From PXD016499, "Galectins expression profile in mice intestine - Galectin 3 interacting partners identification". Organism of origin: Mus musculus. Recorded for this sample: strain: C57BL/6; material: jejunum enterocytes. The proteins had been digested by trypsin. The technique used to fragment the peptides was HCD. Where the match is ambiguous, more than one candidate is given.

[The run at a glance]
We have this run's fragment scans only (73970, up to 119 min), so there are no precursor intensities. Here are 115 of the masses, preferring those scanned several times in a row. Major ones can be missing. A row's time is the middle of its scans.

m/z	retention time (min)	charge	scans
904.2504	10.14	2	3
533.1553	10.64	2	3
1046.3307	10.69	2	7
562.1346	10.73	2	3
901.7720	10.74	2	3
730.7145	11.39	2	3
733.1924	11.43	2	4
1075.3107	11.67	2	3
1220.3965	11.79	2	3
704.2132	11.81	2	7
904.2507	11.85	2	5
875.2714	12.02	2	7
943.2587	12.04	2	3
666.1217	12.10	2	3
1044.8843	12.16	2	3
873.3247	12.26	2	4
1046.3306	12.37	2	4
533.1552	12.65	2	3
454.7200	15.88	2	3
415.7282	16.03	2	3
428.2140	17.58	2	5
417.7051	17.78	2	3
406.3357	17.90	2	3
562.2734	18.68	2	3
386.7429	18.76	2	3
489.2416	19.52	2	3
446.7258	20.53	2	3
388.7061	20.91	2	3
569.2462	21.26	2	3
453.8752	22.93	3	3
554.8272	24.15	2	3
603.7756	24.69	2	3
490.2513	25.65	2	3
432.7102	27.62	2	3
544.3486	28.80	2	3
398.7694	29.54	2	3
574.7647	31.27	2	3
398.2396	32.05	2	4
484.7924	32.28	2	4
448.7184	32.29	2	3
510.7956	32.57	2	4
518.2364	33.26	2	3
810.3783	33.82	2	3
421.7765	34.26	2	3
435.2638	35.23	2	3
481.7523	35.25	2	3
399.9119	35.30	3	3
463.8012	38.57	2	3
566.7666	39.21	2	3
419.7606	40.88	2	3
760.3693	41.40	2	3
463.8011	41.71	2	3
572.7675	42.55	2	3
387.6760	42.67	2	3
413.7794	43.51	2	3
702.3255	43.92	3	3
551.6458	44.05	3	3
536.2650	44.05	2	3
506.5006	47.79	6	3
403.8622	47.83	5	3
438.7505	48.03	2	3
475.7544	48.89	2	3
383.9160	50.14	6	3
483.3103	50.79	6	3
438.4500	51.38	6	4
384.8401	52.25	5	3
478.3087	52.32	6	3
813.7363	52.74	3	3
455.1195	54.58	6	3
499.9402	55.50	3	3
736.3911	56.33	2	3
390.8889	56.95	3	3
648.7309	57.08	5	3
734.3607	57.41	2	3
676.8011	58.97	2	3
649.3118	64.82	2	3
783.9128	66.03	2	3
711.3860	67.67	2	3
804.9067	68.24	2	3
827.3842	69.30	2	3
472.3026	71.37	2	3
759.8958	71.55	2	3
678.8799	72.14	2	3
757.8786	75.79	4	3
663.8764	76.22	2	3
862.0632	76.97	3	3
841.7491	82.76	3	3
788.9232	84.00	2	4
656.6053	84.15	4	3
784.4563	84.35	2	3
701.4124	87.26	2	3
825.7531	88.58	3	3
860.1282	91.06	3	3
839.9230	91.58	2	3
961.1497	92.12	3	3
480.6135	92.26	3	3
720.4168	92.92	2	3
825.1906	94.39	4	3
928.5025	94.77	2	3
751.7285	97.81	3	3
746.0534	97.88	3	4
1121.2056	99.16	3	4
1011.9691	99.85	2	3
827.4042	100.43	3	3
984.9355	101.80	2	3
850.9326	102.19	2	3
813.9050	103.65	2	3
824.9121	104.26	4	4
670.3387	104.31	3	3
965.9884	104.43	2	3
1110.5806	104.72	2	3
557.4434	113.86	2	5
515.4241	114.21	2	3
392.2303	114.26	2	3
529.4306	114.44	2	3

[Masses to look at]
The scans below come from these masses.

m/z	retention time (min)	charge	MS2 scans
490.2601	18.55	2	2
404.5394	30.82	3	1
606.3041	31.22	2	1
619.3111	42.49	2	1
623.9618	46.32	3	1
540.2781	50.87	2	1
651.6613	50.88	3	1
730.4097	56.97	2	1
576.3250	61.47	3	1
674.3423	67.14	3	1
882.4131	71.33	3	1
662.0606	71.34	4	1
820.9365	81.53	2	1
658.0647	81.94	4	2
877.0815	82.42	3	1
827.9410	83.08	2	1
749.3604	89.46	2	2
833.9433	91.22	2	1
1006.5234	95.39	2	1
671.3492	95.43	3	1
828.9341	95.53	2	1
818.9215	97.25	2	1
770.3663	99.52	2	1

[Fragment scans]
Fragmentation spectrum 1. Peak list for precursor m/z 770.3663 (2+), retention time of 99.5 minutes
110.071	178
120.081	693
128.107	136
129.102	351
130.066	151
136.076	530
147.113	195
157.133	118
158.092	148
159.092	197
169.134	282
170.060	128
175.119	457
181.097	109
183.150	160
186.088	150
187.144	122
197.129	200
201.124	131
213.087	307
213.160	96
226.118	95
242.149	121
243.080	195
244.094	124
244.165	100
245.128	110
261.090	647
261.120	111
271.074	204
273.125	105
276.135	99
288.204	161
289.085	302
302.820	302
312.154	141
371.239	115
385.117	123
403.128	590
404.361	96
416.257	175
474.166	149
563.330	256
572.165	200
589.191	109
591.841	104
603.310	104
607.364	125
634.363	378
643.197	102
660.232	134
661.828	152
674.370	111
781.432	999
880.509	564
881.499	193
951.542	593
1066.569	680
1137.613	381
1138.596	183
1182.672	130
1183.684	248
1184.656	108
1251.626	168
Assignment: (ac)-DMNADAVFAFQLR
Chance of being right: 60%
Peak identities:
- imm(F), 120.081
- y1-NH3, 158.092
- y1, 175.119
- internal-NA, 186.088
- internal-QL, 242.149
- a2, 261.090
- b2-H2O, 271.074
- internal-FQ, 276.135
- y2, 288.204
- b2, 289.085
- b3-H2O, 385.117
- b3, 403.128
- y3, 416.257
- b4, 474.166
- y4, 563.330
- b5-NH3, 572.165
- b5, 589.191
- y5, 634.363
- b6-NH3, 643.197
- b6, 660.232
- y6, 781.432
- y7, 880.509
- y8, 951.542
- y9, 1066.569
- y10, 1137.613
- y11, 1251.626

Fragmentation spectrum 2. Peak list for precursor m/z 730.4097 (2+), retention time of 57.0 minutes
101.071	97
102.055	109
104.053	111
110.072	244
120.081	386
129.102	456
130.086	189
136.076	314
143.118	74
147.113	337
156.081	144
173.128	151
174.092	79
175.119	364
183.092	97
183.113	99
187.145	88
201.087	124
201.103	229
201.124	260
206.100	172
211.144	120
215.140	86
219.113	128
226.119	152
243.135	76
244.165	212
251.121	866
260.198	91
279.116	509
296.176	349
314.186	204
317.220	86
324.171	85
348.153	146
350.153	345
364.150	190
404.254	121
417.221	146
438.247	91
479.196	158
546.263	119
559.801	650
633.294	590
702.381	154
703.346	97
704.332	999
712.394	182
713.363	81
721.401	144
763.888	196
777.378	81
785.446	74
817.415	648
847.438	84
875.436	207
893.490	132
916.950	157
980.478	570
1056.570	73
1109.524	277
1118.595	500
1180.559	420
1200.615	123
Assignment: unknown

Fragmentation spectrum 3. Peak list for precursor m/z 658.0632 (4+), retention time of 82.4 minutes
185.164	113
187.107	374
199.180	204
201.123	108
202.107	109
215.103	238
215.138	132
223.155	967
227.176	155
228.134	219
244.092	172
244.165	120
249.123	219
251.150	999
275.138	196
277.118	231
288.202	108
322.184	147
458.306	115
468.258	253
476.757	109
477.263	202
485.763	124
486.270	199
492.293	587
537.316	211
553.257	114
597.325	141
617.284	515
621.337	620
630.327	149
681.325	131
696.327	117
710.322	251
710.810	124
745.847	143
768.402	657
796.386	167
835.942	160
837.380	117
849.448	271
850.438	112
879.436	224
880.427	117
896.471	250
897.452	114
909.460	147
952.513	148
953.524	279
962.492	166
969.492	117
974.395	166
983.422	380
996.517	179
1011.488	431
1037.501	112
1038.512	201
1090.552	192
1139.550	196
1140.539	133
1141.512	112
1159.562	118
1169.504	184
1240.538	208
Assignment: HIPSSMEHSVQWAQDQFEGLFR
Chance of being right: 99%
Peak identities:
- internal-SV, 187.107
- a2, 223.155
- internal-VQ, 228.134
- internal-QD, 244.092
- internal-FE-CO, 249.123
- b2, 251.150
- internal-FE, 277.118
- y2, 322.184
- y4, 492.293
- b10 2+, 553.257
- b11 2+, 617.284
- y5, 621.337
- b12 2+, 710.322
- b13 2+, 745.847
- y6, 768.402
- y7-NH3, 879.436
- y7, 896.471
- y8, 1011.488
- y9, 1139.550
- y19 2+, 1141.512

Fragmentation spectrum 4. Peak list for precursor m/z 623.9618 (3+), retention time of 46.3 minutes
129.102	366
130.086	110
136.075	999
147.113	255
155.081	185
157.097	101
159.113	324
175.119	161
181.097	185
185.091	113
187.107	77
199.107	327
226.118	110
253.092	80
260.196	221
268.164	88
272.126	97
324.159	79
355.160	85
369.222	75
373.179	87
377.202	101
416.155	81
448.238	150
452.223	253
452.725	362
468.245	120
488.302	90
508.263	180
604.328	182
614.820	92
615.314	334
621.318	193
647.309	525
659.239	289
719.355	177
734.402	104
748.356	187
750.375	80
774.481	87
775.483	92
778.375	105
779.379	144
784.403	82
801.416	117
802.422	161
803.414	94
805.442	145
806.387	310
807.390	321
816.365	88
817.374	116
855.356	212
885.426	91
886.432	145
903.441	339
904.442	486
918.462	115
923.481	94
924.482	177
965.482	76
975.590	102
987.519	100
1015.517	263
Assignment: DHYQDPVPGITPSSSNR
Chance of being right: 99%
Peak identities:
- imm(Y), 136.075
- y1, 175.119
- b2, 253.092
- internal-PGI, 268.164
- internal-PSS, 272.126
- y6 2+, 324.159
- b3, 416.155
- y10 2+, 508.263
- y6, 647.309
- b5, 659.239
- y14-NH3 2+, 719.355
- y7, 748.356
- b7, 855.356
- y9, 918.462
- y10, 1015.517

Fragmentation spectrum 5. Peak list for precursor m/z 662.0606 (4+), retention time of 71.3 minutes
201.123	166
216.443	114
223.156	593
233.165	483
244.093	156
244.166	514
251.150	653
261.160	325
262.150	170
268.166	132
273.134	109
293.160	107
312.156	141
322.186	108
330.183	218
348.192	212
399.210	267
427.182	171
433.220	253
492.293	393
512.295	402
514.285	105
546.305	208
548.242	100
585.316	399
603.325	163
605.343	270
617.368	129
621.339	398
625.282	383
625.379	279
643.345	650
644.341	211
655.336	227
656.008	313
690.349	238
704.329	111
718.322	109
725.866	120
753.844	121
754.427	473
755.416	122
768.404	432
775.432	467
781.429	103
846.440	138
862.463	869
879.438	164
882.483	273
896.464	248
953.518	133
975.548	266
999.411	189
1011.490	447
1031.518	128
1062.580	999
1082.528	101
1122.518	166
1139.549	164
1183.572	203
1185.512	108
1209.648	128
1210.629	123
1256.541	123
Relative to scan 3, this peptide measures about 15.99 Da heavier. Recurring here: scan 3's b2, y2, y4, y5, y6, y7, y8 and y9. Shifted by that mass, divided by the ion's charge: that scan's b11 2+ to 625.282, b12 2+ to 718.322, b13 2+ to 753.844.
Assignment: HIPSSM(ox)EHSVQWAQDQFEGLFR
Chance of being right: 90%
Peak identities:
- a2, 223.156
- b2, 251.150
- y2, 322.186
- y4, 492.293
- y5-H2O, 603.325
- y5, 621.339
- b11 2+, 625.282
- b12 2+, 718.322
- b13 2+, 753.844
- y6, 768.404
- y7-NH3, 879.438
- y7, 896.464
- y8, 1011.490
- y9-NH3, 1122.518
- y9, 1139.549
Likely co-fragmented peptide: IFSLSGTLETVR [z=2] - b2 261.160, b3 348.192, y7 775.432, y8 862.463, y9 975.548, y10 1062.580, y11 1209.648

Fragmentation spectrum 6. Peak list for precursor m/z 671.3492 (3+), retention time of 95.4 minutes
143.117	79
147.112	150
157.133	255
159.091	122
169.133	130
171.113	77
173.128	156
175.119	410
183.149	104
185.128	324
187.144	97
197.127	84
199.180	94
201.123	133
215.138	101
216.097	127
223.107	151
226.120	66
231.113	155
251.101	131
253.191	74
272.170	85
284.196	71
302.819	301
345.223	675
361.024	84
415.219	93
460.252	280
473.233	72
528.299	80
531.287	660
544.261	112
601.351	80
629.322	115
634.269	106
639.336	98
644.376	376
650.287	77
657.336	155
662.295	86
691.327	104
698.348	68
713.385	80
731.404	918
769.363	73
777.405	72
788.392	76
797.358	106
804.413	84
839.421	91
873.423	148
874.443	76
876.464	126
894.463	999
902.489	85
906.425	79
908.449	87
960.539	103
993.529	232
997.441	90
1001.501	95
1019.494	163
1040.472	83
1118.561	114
Assignment: IALTEEFSQVYSLADGIR
Chance of being right: 99%
Peak identities:
- internal-GI-CO, 143.117
- a2, 157.133
- internal-GI, 171.113
- internal-SL-CO, 173.128
- y1, 175.119
- b2, 185.128
- internal-LT-CO, 187.144
- internal-LT-H2O, 197.127
- internal-SL, 201.123
- internal-LT, 215.138
- internal-SQ, 216.097
- internal-YS-CO, 223.107
- internal-YS, 251.101
- y3, 345.223
- internal-ALTE, 415.219
- y4, 460.252
- b5, 528.299
- y5, 531.287
- b6-H2O, 639.336
- y6, 644.376
- b6, 657.336
- y7-H2O, 713.385
- y7, 731.404
- b7, 804.413
- b8-H2O, 873.423
- y8-H2O, 876.464
- y8, 894.463
- y9, 993.529
- b9-H2O, 1001.501
- b9, 1019.494
- b10, 1118.561

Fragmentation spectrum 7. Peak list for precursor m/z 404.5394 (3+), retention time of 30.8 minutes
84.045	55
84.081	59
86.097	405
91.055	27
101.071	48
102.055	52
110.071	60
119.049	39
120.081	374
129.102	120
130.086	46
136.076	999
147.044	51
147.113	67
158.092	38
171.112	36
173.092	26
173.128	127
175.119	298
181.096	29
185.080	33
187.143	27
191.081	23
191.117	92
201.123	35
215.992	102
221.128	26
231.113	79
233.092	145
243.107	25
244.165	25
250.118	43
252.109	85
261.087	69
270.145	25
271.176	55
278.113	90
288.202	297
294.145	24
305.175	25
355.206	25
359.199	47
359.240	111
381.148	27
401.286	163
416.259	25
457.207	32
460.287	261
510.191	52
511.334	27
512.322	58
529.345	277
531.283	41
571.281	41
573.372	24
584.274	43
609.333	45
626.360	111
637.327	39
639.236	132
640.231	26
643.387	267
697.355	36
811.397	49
Assignment: NHEEEITALR
Chance of being right: 99%
Peak identities:
- imm(E-H2O), 84.045
- imm(L/I), 86.097
- imm(E), 102.055
- imm(H), 110.071
- y1-NH3, 158.092
- y1, 175.119
- b3 2+, 191.081
- b2, 252.109
- y2-NH3, 271.176
- y2, 288.202
- y3, 359.240
- b3, 381.148
- y4, 460.287
- b4, 510.191
- y5, 573.372
- b5, 639.236

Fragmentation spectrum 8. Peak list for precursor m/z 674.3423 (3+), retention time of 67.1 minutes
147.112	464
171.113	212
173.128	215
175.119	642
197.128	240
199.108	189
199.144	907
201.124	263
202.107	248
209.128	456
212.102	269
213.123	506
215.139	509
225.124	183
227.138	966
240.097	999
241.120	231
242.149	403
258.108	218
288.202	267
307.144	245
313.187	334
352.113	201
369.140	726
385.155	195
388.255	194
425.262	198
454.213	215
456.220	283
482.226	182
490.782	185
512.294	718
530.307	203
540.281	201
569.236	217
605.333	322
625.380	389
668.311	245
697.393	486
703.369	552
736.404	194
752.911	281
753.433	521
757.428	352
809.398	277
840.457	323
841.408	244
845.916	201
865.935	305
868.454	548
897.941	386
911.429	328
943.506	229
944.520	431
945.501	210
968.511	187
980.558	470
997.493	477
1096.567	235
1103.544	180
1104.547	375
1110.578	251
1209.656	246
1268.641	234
Assignment: (+26)-ISIEM(ox)HGTLEDQLSHLR
Chance of being right: 85%
Peak identities:
- internal-SI-CO, 173.128
- y1, 175.119
- internal-TL-H2O, 197.128
- a2, 199.144
- internal-SI, 201.124
- b2-H2O, 209.128
- internal-TL, 215.139
- b2, 227.138
- internal-QL, 242.149
- y2, 288.202
- y5 2+, 313.187
- y3, 425.262
- b8 2+, 456.220
- y4, 512.294
- y5, 625.380
- y12 2+, 703.369
- y6-NH3, 736.404
- y6, 753.433
- y14-CH4SO 2+, 809.398
- y14 2+, 841.408
- y7, 868.454
- y15 2+, 897.941
- b8, 911.429
- y8, 997.493
- y9, 1110.578
- y11, 1268.641

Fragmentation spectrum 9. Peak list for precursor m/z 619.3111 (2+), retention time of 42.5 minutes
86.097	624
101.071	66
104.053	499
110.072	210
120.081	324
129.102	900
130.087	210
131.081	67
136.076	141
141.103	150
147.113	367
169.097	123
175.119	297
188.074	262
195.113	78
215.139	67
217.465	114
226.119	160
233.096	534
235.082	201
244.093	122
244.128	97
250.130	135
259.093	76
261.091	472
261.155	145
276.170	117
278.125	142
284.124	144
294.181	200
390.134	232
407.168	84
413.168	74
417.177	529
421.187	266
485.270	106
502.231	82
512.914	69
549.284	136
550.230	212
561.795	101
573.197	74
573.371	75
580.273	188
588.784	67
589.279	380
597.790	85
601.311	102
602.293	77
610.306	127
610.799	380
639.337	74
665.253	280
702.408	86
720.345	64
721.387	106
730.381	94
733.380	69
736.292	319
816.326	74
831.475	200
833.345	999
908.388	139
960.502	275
Compared with scan 7, this peptide measures about 26.01 Da heavier. Recurring here: scan 7's y1 and y5. Shifted by that mass: that scan's b2 to 278.125, b3 to 407.168, b5 to 665.253.
Assignment: (+26)-NHEEEITALR
Chance of being right: 60%
Peak identities:
- imm(L/I), 86.097
- imm(H), 110.072
- y1, 175.119
- a2, 250.130
- b2, 278.125
- b3, 407.168
- y9 2+, 549.284
- y5, 573.371
- parent-H2O 2+, 610.306
- parent-NH3 2+, 610.799
- b5, 665.253
- y8, 960.502

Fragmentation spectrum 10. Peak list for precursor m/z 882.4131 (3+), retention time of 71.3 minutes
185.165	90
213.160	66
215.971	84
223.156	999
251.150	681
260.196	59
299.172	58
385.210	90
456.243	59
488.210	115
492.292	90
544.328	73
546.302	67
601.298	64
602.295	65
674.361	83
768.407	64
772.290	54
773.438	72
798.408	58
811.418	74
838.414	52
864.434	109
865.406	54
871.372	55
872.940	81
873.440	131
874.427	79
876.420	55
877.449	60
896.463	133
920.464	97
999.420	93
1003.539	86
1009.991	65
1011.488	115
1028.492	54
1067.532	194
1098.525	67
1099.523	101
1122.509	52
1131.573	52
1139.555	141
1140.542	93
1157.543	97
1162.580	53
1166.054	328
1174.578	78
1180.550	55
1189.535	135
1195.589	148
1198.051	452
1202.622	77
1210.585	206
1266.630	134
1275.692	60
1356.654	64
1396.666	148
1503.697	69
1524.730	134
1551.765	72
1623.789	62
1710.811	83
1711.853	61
Same neutral mass as scan 5, at another charge and at about the same time. Recurring here: scan 5's b2, y4, y6, y7, y8 and y9.
Assignment: HIPSSM(ox)EHSVQWAQDQFEGLFR
Chance of being right: 99%
Peak identities:
- a2, 223.156
- b2, 251.150
- internal-IPSS, 385.210
- y4, 492.292
- y6, 768.407
- parent-H2O 3+, 876.420
- y7, 896.463
- y8, 1011.488
- y9-NH3, 1122.509
- y9, 1139.555
- y20-NH3 2+, 1189.535
- y20 2+, 1198.051
- y10, 1210.585
- y11, 1396.666
- y12, 1524.730
- y13, 1623.789
- y14, 1710.811

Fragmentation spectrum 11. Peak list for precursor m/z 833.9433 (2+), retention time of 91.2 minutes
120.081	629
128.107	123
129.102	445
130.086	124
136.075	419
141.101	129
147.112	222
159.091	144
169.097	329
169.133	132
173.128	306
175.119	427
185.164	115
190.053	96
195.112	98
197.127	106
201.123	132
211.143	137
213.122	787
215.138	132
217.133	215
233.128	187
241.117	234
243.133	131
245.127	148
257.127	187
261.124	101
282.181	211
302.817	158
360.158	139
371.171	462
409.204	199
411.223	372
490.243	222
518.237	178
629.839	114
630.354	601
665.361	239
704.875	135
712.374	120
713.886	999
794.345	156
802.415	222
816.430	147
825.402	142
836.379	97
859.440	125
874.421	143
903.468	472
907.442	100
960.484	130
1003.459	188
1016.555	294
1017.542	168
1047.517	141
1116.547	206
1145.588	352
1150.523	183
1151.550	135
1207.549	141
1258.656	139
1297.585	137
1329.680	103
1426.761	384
Assignment: (+26)-DVPALEITHTFLER
Chance of being right: 75%
Peak identities:
- imm(F), 120.081
- y1, 175.119
- a2, 213.122
- b2, 241.117
- internal-PAL, 282.181
- b4, 409.204
- internal-PALE, 411.223
- y10 2+, 629.839
- y5, 665.361
- y12-H2O 2+, 704.875
- y12 2+, 713.886
- y6, 802.415
- y7, 903.468
- y8, 1016.555
- y9, 1145.588
- y10, 1258.656
- y12, 1426.761

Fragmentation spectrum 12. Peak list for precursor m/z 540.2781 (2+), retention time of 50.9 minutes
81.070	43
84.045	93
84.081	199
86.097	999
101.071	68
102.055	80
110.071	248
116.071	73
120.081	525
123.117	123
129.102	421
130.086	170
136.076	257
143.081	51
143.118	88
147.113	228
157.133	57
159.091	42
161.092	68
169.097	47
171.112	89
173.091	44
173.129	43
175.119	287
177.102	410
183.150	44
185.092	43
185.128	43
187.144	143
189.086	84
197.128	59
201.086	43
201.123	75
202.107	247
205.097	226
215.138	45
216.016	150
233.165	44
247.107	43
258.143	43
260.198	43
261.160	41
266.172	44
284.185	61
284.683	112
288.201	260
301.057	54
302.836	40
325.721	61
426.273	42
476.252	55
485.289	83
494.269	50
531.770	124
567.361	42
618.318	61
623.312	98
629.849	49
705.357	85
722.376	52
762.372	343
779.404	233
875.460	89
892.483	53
Assignment: GFLGSNTDLR
Chance of being right: 99%
Peak identities:
- imm(L/I), 86.097
- imm(F), 120.081
- internal-LG-CO, 143.118
- internal-LG, 171.112
- y1, 175.119
- a2, 177.102
- b2, 205.097
- internal-FL-CO, 233.165
- internal-LGS, 258.143
- internal-FL, 261.160
- y2, 288.201
- parent-NH3 2+, 531.770
- y5, 618.318
- y6, 705.357
- y7, 762.372
- y8, 875.460

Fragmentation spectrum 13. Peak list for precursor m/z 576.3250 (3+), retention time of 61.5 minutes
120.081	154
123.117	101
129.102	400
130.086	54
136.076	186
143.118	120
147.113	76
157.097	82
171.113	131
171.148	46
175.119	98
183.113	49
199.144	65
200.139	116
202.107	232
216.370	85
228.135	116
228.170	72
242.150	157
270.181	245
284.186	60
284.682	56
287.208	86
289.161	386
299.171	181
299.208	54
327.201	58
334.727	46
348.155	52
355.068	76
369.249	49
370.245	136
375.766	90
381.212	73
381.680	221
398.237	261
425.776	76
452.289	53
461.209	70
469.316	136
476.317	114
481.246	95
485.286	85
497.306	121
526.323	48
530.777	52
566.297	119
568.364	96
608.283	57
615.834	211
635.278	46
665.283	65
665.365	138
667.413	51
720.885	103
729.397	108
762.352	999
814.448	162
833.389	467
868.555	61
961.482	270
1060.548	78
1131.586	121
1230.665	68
Assignment: VGLQVVAVKAPGFGDNR
Chance of being right: 99%
Peak identities:
- imm(F), 120.081
- a2, 129.102
- internal-GL-CO, 143.118
- b2, 157.097
- internal-GL, 171.113
- internal-VV-CO, 171.148
- y1, 175.119
- internal-VV, 199.144
- internal-KA, 200.139
- internal-QV, 228.135
- internal-VK, 228.170
- internal-LQ, 242.150
- b3, 270.181
- y2, 289.161
- internal-GLQ, 299.171
- internal-AVK, 299.208
- internal-QVV, 327.201
- internal-VVAV, 369.249
- a4, 370.245
- b4-NH3, 381.212
- y7 2+, 381.680
- b4, 398.237
- y4, 461.209
- a5, 469.316
- y9 2+, 481.246
- b5, 497.306
- y10 2+, 530.777
- y11 2+, 566.297
- y5, 608.283
- y12 2+, 615.834
- y13 2+, 665.365
- b7, 667.413
- y14-NH3 2+, 720.885
- y14 2+, 729.397
- y7, 762.352
- y16 2+, 814.448
- y8, 833.389
- y9, 961.482
- y10, 1060.548
- y11, 1131.586
- y12, 1230.665

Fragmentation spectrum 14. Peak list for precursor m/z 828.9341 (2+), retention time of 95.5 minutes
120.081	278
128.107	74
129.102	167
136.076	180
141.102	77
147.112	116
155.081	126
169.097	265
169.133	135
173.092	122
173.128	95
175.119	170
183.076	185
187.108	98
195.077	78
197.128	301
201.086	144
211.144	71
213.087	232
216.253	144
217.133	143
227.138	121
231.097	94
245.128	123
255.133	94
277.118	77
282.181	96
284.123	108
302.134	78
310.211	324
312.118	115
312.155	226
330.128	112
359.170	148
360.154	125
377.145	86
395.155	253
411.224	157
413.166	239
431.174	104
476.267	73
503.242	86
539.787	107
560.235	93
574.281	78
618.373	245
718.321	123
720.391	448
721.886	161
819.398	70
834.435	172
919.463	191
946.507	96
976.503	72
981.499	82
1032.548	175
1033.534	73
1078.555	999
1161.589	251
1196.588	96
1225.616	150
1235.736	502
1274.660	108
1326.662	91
Assignment: DVPALEITH(ox)TFLER
Chance of being right: 60%
Peak identities:
- imm(F), 120.081
- y1, 175.119
- a2, 187.108
- internal-PAL, 282.181
- b3, 312.155
- internal-PALE, 411.224
- b7-H2O, 720.391
- y12 2+, 721.886
- y7, 919.463
- y8, 1032.548
- y9, 1161.589

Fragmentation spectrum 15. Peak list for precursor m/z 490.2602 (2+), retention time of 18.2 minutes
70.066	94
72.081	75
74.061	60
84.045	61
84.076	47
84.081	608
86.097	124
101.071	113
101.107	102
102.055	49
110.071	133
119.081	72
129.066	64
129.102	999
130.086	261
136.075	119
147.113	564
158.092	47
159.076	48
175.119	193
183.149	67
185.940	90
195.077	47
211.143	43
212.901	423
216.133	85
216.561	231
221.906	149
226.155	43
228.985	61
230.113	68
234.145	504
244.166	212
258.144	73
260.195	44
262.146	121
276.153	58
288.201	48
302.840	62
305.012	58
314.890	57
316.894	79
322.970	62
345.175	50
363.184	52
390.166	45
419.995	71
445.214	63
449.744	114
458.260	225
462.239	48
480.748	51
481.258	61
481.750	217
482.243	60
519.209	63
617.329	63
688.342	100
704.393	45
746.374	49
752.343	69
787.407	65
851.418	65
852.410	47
Assignment: KVM(ox)ELESK
Chance of being right: 85%
Peak identities:
- imm(V), 72.081
- imm(E-H2O), 84.045
- imm(K-NH3), 84.081
- imm(L/I), 86.097
- a1, 101.107
- imm(E), 102.055
- y1-H2O, 129.102
- y1-NH3, 130.086
- y1, 147.113
- b2-NH3, 211.143
- y2-H2O, 216.133
- y2, 234.145
- y3-H2O, 345.175
- y3, 363.184
- internal-M(ox)EL, 390.166
- y4-H2O, 458.260
- parent-H2O 2+, 481.258
- parent-NH3 2+, 481.750
- internal-M(ox)ELE, 519.209
- b5, 617.329
- b6, 746.374
- y6, 752.343
- y7, 851.418

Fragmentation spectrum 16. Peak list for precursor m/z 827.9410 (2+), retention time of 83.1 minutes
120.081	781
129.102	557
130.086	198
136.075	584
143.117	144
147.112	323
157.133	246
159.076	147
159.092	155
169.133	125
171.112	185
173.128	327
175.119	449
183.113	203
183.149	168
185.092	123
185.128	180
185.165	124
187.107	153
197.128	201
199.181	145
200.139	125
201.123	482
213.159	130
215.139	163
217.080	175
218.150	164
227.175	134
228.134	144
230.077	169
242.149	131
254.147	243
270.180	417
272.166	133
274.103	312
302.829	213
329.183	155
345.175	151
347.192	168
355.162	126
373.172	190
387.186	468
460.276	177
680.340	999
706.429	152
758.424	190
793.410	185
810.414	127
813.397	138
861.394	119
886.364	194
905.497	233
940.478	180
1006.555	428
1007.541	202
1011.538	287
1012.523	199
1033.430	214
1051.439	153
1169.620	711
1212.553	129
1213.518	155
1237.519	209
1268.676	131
Assignment: LSADVYTFNALIEAK
Chance of being right: 99%
Peak identities:
- imm(F), 120.081
- y1-H2O, 129.102
- y1-NH3, 130.086
- imm(Y), 136.075
- y1, 147.112
- a2, 173.128
- b2-H2O, 183.113
- y2-H2O, 200.139
- b2, 201.123
- y2, 218.150
- b3-H2O, 254.147
- internal-SAD, 274.103
- y3-H2O, 329.183
- y3, 347.192
- internal-SADV, 373.172
- b4, 387.186
- y4, 460.276
- y8, 905.497
- y9, 1006.555
- y10, 1169.620
- y11, 1268.676

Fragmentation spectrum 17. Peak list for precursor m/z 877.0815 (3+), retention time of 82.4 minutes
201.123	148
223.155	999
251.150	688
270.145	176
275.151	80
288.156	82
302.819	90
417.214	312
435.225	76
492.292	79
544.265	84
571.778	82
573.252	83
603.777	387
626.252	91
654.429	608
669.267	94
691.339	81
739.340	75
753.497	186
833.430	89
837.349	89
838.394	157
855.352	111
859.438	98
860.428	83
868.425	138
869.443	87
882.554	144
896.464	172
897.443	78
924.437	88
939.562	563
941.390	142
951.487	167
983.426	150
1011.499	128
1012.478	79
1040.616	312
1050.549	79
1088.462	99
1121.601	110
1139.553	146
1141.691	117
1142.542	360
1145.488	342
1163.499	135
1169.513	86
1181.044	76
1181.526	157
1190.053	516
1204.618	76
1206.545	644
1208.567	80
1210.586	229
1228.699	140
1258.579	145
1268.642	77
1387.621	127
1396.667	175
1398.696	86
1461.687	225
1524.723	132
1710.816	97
Same neutral mass as scan 3, at another charge and at about the same time. Shared peaks include that scan's b2, y4, y7, y8 and y9.
Assignment: HIPSSMEHSVQWAQDQFEGLFR
Chance of being right: 90%
Peak identities:
- a2, 223.155
- b2, 251.150
- y4, 492.292
- internal-PSSMEH, 669.267
- y7, 896.464
- y15 2+, 924.437
- y8, 1011.499
- y9, 1139.553
- y20-H2O 2+, 1181.044
- y20-NH3 2+, 1181.526
- y20 2+, 1190.053
- y10, 1210.586
- y11, 1396.667
- y12, 1524.723
- y14, 1710.816

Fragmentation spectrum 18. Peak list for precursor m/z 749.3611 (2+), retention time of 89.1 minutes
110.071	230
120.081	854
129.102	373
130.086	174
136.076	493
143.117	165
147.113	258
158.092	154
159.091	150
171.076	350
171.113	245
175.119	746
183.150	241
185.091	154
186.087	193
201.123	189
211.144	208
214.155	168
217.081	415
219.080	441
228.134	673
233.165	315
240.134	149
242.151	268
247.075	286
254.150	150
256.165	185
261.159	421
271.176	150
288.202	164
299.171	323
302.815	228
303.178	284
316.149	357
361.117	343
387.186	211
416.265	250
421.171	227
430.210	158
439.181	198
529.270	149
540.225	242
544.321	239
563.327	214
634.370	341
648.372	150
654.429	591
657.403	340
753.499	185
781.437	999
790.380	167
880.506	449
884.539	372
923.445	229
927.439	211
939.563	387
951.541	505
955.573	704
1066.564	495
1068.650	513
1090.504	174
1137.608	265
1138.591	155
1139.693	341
Assignment: DMNADAVFAFQLR
Chance of being right: 99%
Peak identities:
- imm(F), 120.081
- y1-NH3, 158.092
- y1, 175.119
- a2, 219.080
- b2, 247.075
- y2-NH3, 271.176
- y2, 288.202
- b3, 361.117
- y3, 416.265
- y4, 563.327
- y5, 634.370
- y6, 781.437
- y7, 880.506
- y8, 951.541
- y9, 1066.564
- y10, 1137.608
Likely co-fragmented peptide: AGVMALANLLQIQR [z=2] - b3 228.134, y2 303.178, b5 430.210, y4 544.321, y5 657.403, y8 955.573, y9 1068.650, y10 1139.693

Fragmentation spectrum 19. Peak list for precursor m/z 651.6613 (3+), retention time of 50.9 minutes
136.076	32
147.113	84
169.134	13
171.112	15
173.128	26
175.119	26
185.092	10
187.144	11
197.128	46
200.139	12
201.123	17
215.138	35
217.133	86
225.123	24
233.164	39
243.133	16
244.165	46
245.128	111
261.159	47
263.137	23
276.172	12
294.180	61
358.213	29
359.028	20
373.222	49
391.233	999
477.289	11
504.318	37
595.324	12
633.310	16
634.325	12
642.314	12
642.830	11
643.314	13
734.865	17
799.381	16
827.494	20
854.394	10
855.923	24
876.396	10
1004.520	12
Assignment: (ac)-SLLEGQEAHYNNLPTPK
Chance of being right: 40%
Peak identities:
- imm(Y), 136.076
- y1, 147.113
- a2, 215.138
- b2-H2O, 225.123
- b2, 243.133
- y2, 244.165
- y11-H2O 2+, 633.310
- y13 2+, 734.865
- b7, 799.381
- y15 2+, 855.923

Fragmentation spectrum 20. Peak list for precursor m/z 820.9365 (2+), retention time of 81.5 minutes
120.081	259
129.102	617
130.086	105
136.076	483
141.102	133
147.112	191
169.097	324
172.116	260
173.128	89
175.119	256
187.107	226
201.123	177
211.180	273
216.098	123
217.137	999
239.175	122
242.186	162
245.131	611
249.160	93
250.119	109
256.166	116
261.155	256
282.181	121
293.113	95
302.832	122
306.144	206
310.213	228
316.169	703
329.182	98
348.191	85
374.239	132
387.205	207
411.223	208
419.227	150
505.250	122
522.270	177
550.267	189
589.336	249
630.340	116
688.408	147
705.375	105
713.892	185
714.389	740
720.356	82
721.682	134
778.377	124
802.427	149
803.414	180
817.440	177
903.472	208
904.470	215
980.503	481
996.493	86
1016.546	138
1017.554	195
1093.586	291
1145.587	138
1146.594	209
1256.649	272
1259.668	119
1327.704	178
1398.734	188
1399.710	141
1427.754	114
Assignment: DVPALEITHTFLER
Chance of being right: 90%
Peak identities:
- imm(F), 120.081
- y1, 175.119
- a2, 187.107
- y12-NH3 2+, 705.375
- y12 2+, 713.892
- y6, 802.427
- y7, 903.472
- y7 M+1, 904.470
- y8, 1016.546
- y9, 1145.587

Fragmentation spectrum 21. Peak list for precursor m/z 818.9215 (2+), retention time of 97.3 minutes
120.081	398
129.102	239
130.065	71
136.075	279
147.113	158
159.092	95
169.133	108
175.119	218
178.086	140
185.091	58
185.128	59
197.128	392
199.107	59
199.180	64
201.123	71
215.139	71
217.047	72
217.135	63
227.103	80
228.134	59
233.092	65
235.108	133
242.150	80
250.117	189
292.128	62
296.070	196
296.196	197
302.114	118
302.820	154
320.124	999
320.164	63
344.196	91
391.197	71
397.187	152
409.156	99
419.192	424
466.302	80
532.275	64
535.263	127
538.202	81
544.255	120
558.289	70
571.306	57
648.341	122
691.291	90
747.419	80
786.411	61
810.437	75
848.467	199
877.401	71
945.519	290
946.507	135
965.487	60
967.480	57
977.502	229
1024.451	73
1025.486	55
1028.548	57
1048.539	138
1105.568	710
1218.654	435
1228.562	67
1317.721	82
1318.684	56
Assignment: (ac)-YNVLGAETVLTQMR
Chance of being right: 85%
Peak identities:
- imm(Y), 136.075
- y1, 175.119
- a1, 178.086
- internal-LT-H2O, 197.128
- internal-TV, 201.123
- internal-LT, 215.139
- internal-LGA, 242.150
- a2, 292.128
- b2-H2O, 302.114
- b2, 320.124
- a3, 391.197
- b3, 419.192
- b4, 532.275
- y4, 535.263
- y5, 648.341
- y6, 747.419
- y7, 848.467
- y8, 977.502
- y9, 1048.539
- y10, 1105.568
- y11, 1218.654
- y12, 1317.721

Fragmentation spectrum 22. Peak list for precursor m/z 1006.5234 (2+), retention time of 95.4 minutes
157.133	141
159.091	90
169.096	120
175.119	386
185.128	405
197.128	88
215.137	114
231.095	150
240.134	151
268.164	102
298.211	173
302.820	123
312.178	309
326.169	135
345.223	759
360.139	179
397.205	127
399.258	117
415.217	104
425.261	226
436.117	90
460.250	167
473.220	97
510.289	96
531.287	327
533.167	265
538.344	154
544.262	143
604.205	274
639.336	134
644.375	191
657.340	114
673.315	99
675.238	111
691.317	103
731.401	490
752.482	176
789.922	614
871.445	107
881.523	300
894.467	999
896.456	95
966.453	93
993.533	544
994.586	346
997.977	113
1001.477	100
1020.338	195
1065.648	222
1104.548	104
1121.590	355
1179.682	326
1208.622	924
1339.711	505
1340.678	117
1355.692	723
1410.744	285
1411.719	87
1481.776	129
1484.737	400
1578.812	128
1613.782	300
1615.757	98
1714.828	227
The same neutral mass as scan 6, at another charge and at about the same time. Recurring here: that scan's y1, y3, y4, y5, y6, y7, y8 and y9.
Assignment: IALTEEFSQVYSLADGIR
Chance of being right: 99%
Peak identities:
- a2, 157.133
- y1, 175.119
- b2, 185.128
- internal-LT-H2O, 197.128
- internal-LT, 215.137
- internal-TE, 231.095
- b3, 298.211
- y3, 345.223
- internal-TEE, 360.139
- b4, 399.258
- internal-ALTE, 415.217
- y4, 460.250
- internal-LTEE, 473.220
- b5-H2O, 510.289
- y5, 531.287
- b6-H2O, 639.336
- y6, 644.375
- b6, 657.340
- y7, 731.401
- y8, 894.467
- y9, 993.533
- y10, 1121.590
- y11, 1208.622
- y12, 1355.692
- y13, 1484.737
- y14, 1613.782
- y15, 1714.828

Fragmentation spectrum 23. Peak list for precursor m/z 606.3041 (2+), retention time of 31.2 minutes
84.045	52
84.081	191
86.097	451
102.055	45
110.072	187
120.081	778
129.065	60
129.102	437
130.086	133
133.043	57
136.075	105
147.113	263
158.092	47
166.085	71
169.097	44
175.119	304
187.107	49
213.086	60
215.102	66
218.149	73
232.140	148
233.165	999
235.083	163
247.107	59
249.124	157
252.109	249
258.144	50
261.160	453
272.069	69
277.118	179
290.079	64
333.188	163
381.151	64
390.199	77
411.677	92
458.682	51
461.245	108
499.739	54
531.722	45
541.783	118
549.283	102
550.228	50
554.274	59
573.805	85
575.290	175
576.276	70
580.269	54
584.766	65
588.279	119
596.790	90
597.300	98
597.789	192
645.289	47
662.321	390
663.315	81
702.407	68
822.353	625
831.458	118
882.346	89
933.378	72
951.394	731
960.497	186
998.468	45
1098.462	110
Same neutral mass as scan 7, in a different charge state and at about the same time. The peaks in common include scan 7's b2, b3 and y1.
Assignment: NHEEEITALR
Chance of being right: 90%
Other contenders: NHEEEVSVLR, probability 10%
More than one sequence is compatible with the scan.
Peak identities (first sequence):
- imm(E-H2O), 84.045
- imm(L/I), 86.097
- imm(E), 102.055
- imm(H), 110.072
- y1-NH3, 158.092
- y1, 175.119
- b2-NH3, 235.083
- b2, 252.109
- b3, 381.151
- y9 2+, 549.283
- parent-H2O 2+, 597.300
- parent-NH3 2+, 597.789
- y6, 702.407
- y7, 831.458
- y8, 960.497
Likely co-fragmented peptide: LFEC(cam)SNQTGR [z=2] - y2 232.140, b2 261.160, y3 333.188, b3 390.199, y4 461.245, y5 575.290, y6 662.321, y7 822.353, y8 951.394, y9 1098.462

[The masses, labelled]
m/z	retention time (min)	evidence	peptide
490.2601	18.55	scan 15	KVM(ox)ELESK
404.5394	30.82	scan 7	NHEEEITALR
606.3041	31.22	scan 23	NHEEEITALR
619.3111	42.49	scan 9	(+26)-NHEEEITALR (uncertain)
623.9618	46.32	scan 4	DHYQDPVPGITPSSSNR
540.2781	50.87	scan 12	GFLGSNTDLR
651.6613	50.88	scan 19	(ac)-SLLEGQEAHYNNLPTPK (only a guess)
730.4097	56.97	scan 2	no label
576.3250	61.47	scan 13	VGLQVVAVKAPGFGDNR
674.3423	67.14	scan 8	(+26)-ISIEM(ox)HGTLEDQLSHLR
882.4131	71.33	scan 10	HIPSSM(ox)EHSVQWAQDQFEGLFR
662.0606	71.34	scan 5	HIPSSM(ox)EHSVQWAQDQFEGLFR
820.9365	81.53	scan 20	DVPALEITHTFLER
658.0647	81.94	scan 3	HIPSSMEHSVQWAQDQFEGLFR
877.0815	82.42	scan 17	HIPSSMEHSVQWAQDQFEGLFR
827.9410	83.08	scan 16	LSADVYTFNALIEAK
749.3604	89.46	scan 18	DMNADAVFAFQLR
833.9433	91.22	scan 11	(+26)-DVPALEITHTFLER (uncertain)
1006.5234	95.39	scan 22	IALTEEFSQVYSLADGIR
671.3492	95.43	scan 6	IALTEEFSQVYSLADGIR
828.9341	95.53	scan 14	DVPALEITH(ox)TFLER (uncertain)
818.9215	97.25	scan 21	(ac)-YNVLGAETVLTQMR
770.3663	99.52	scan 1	(ac)-DMNADAVFAFQLR (uncertain)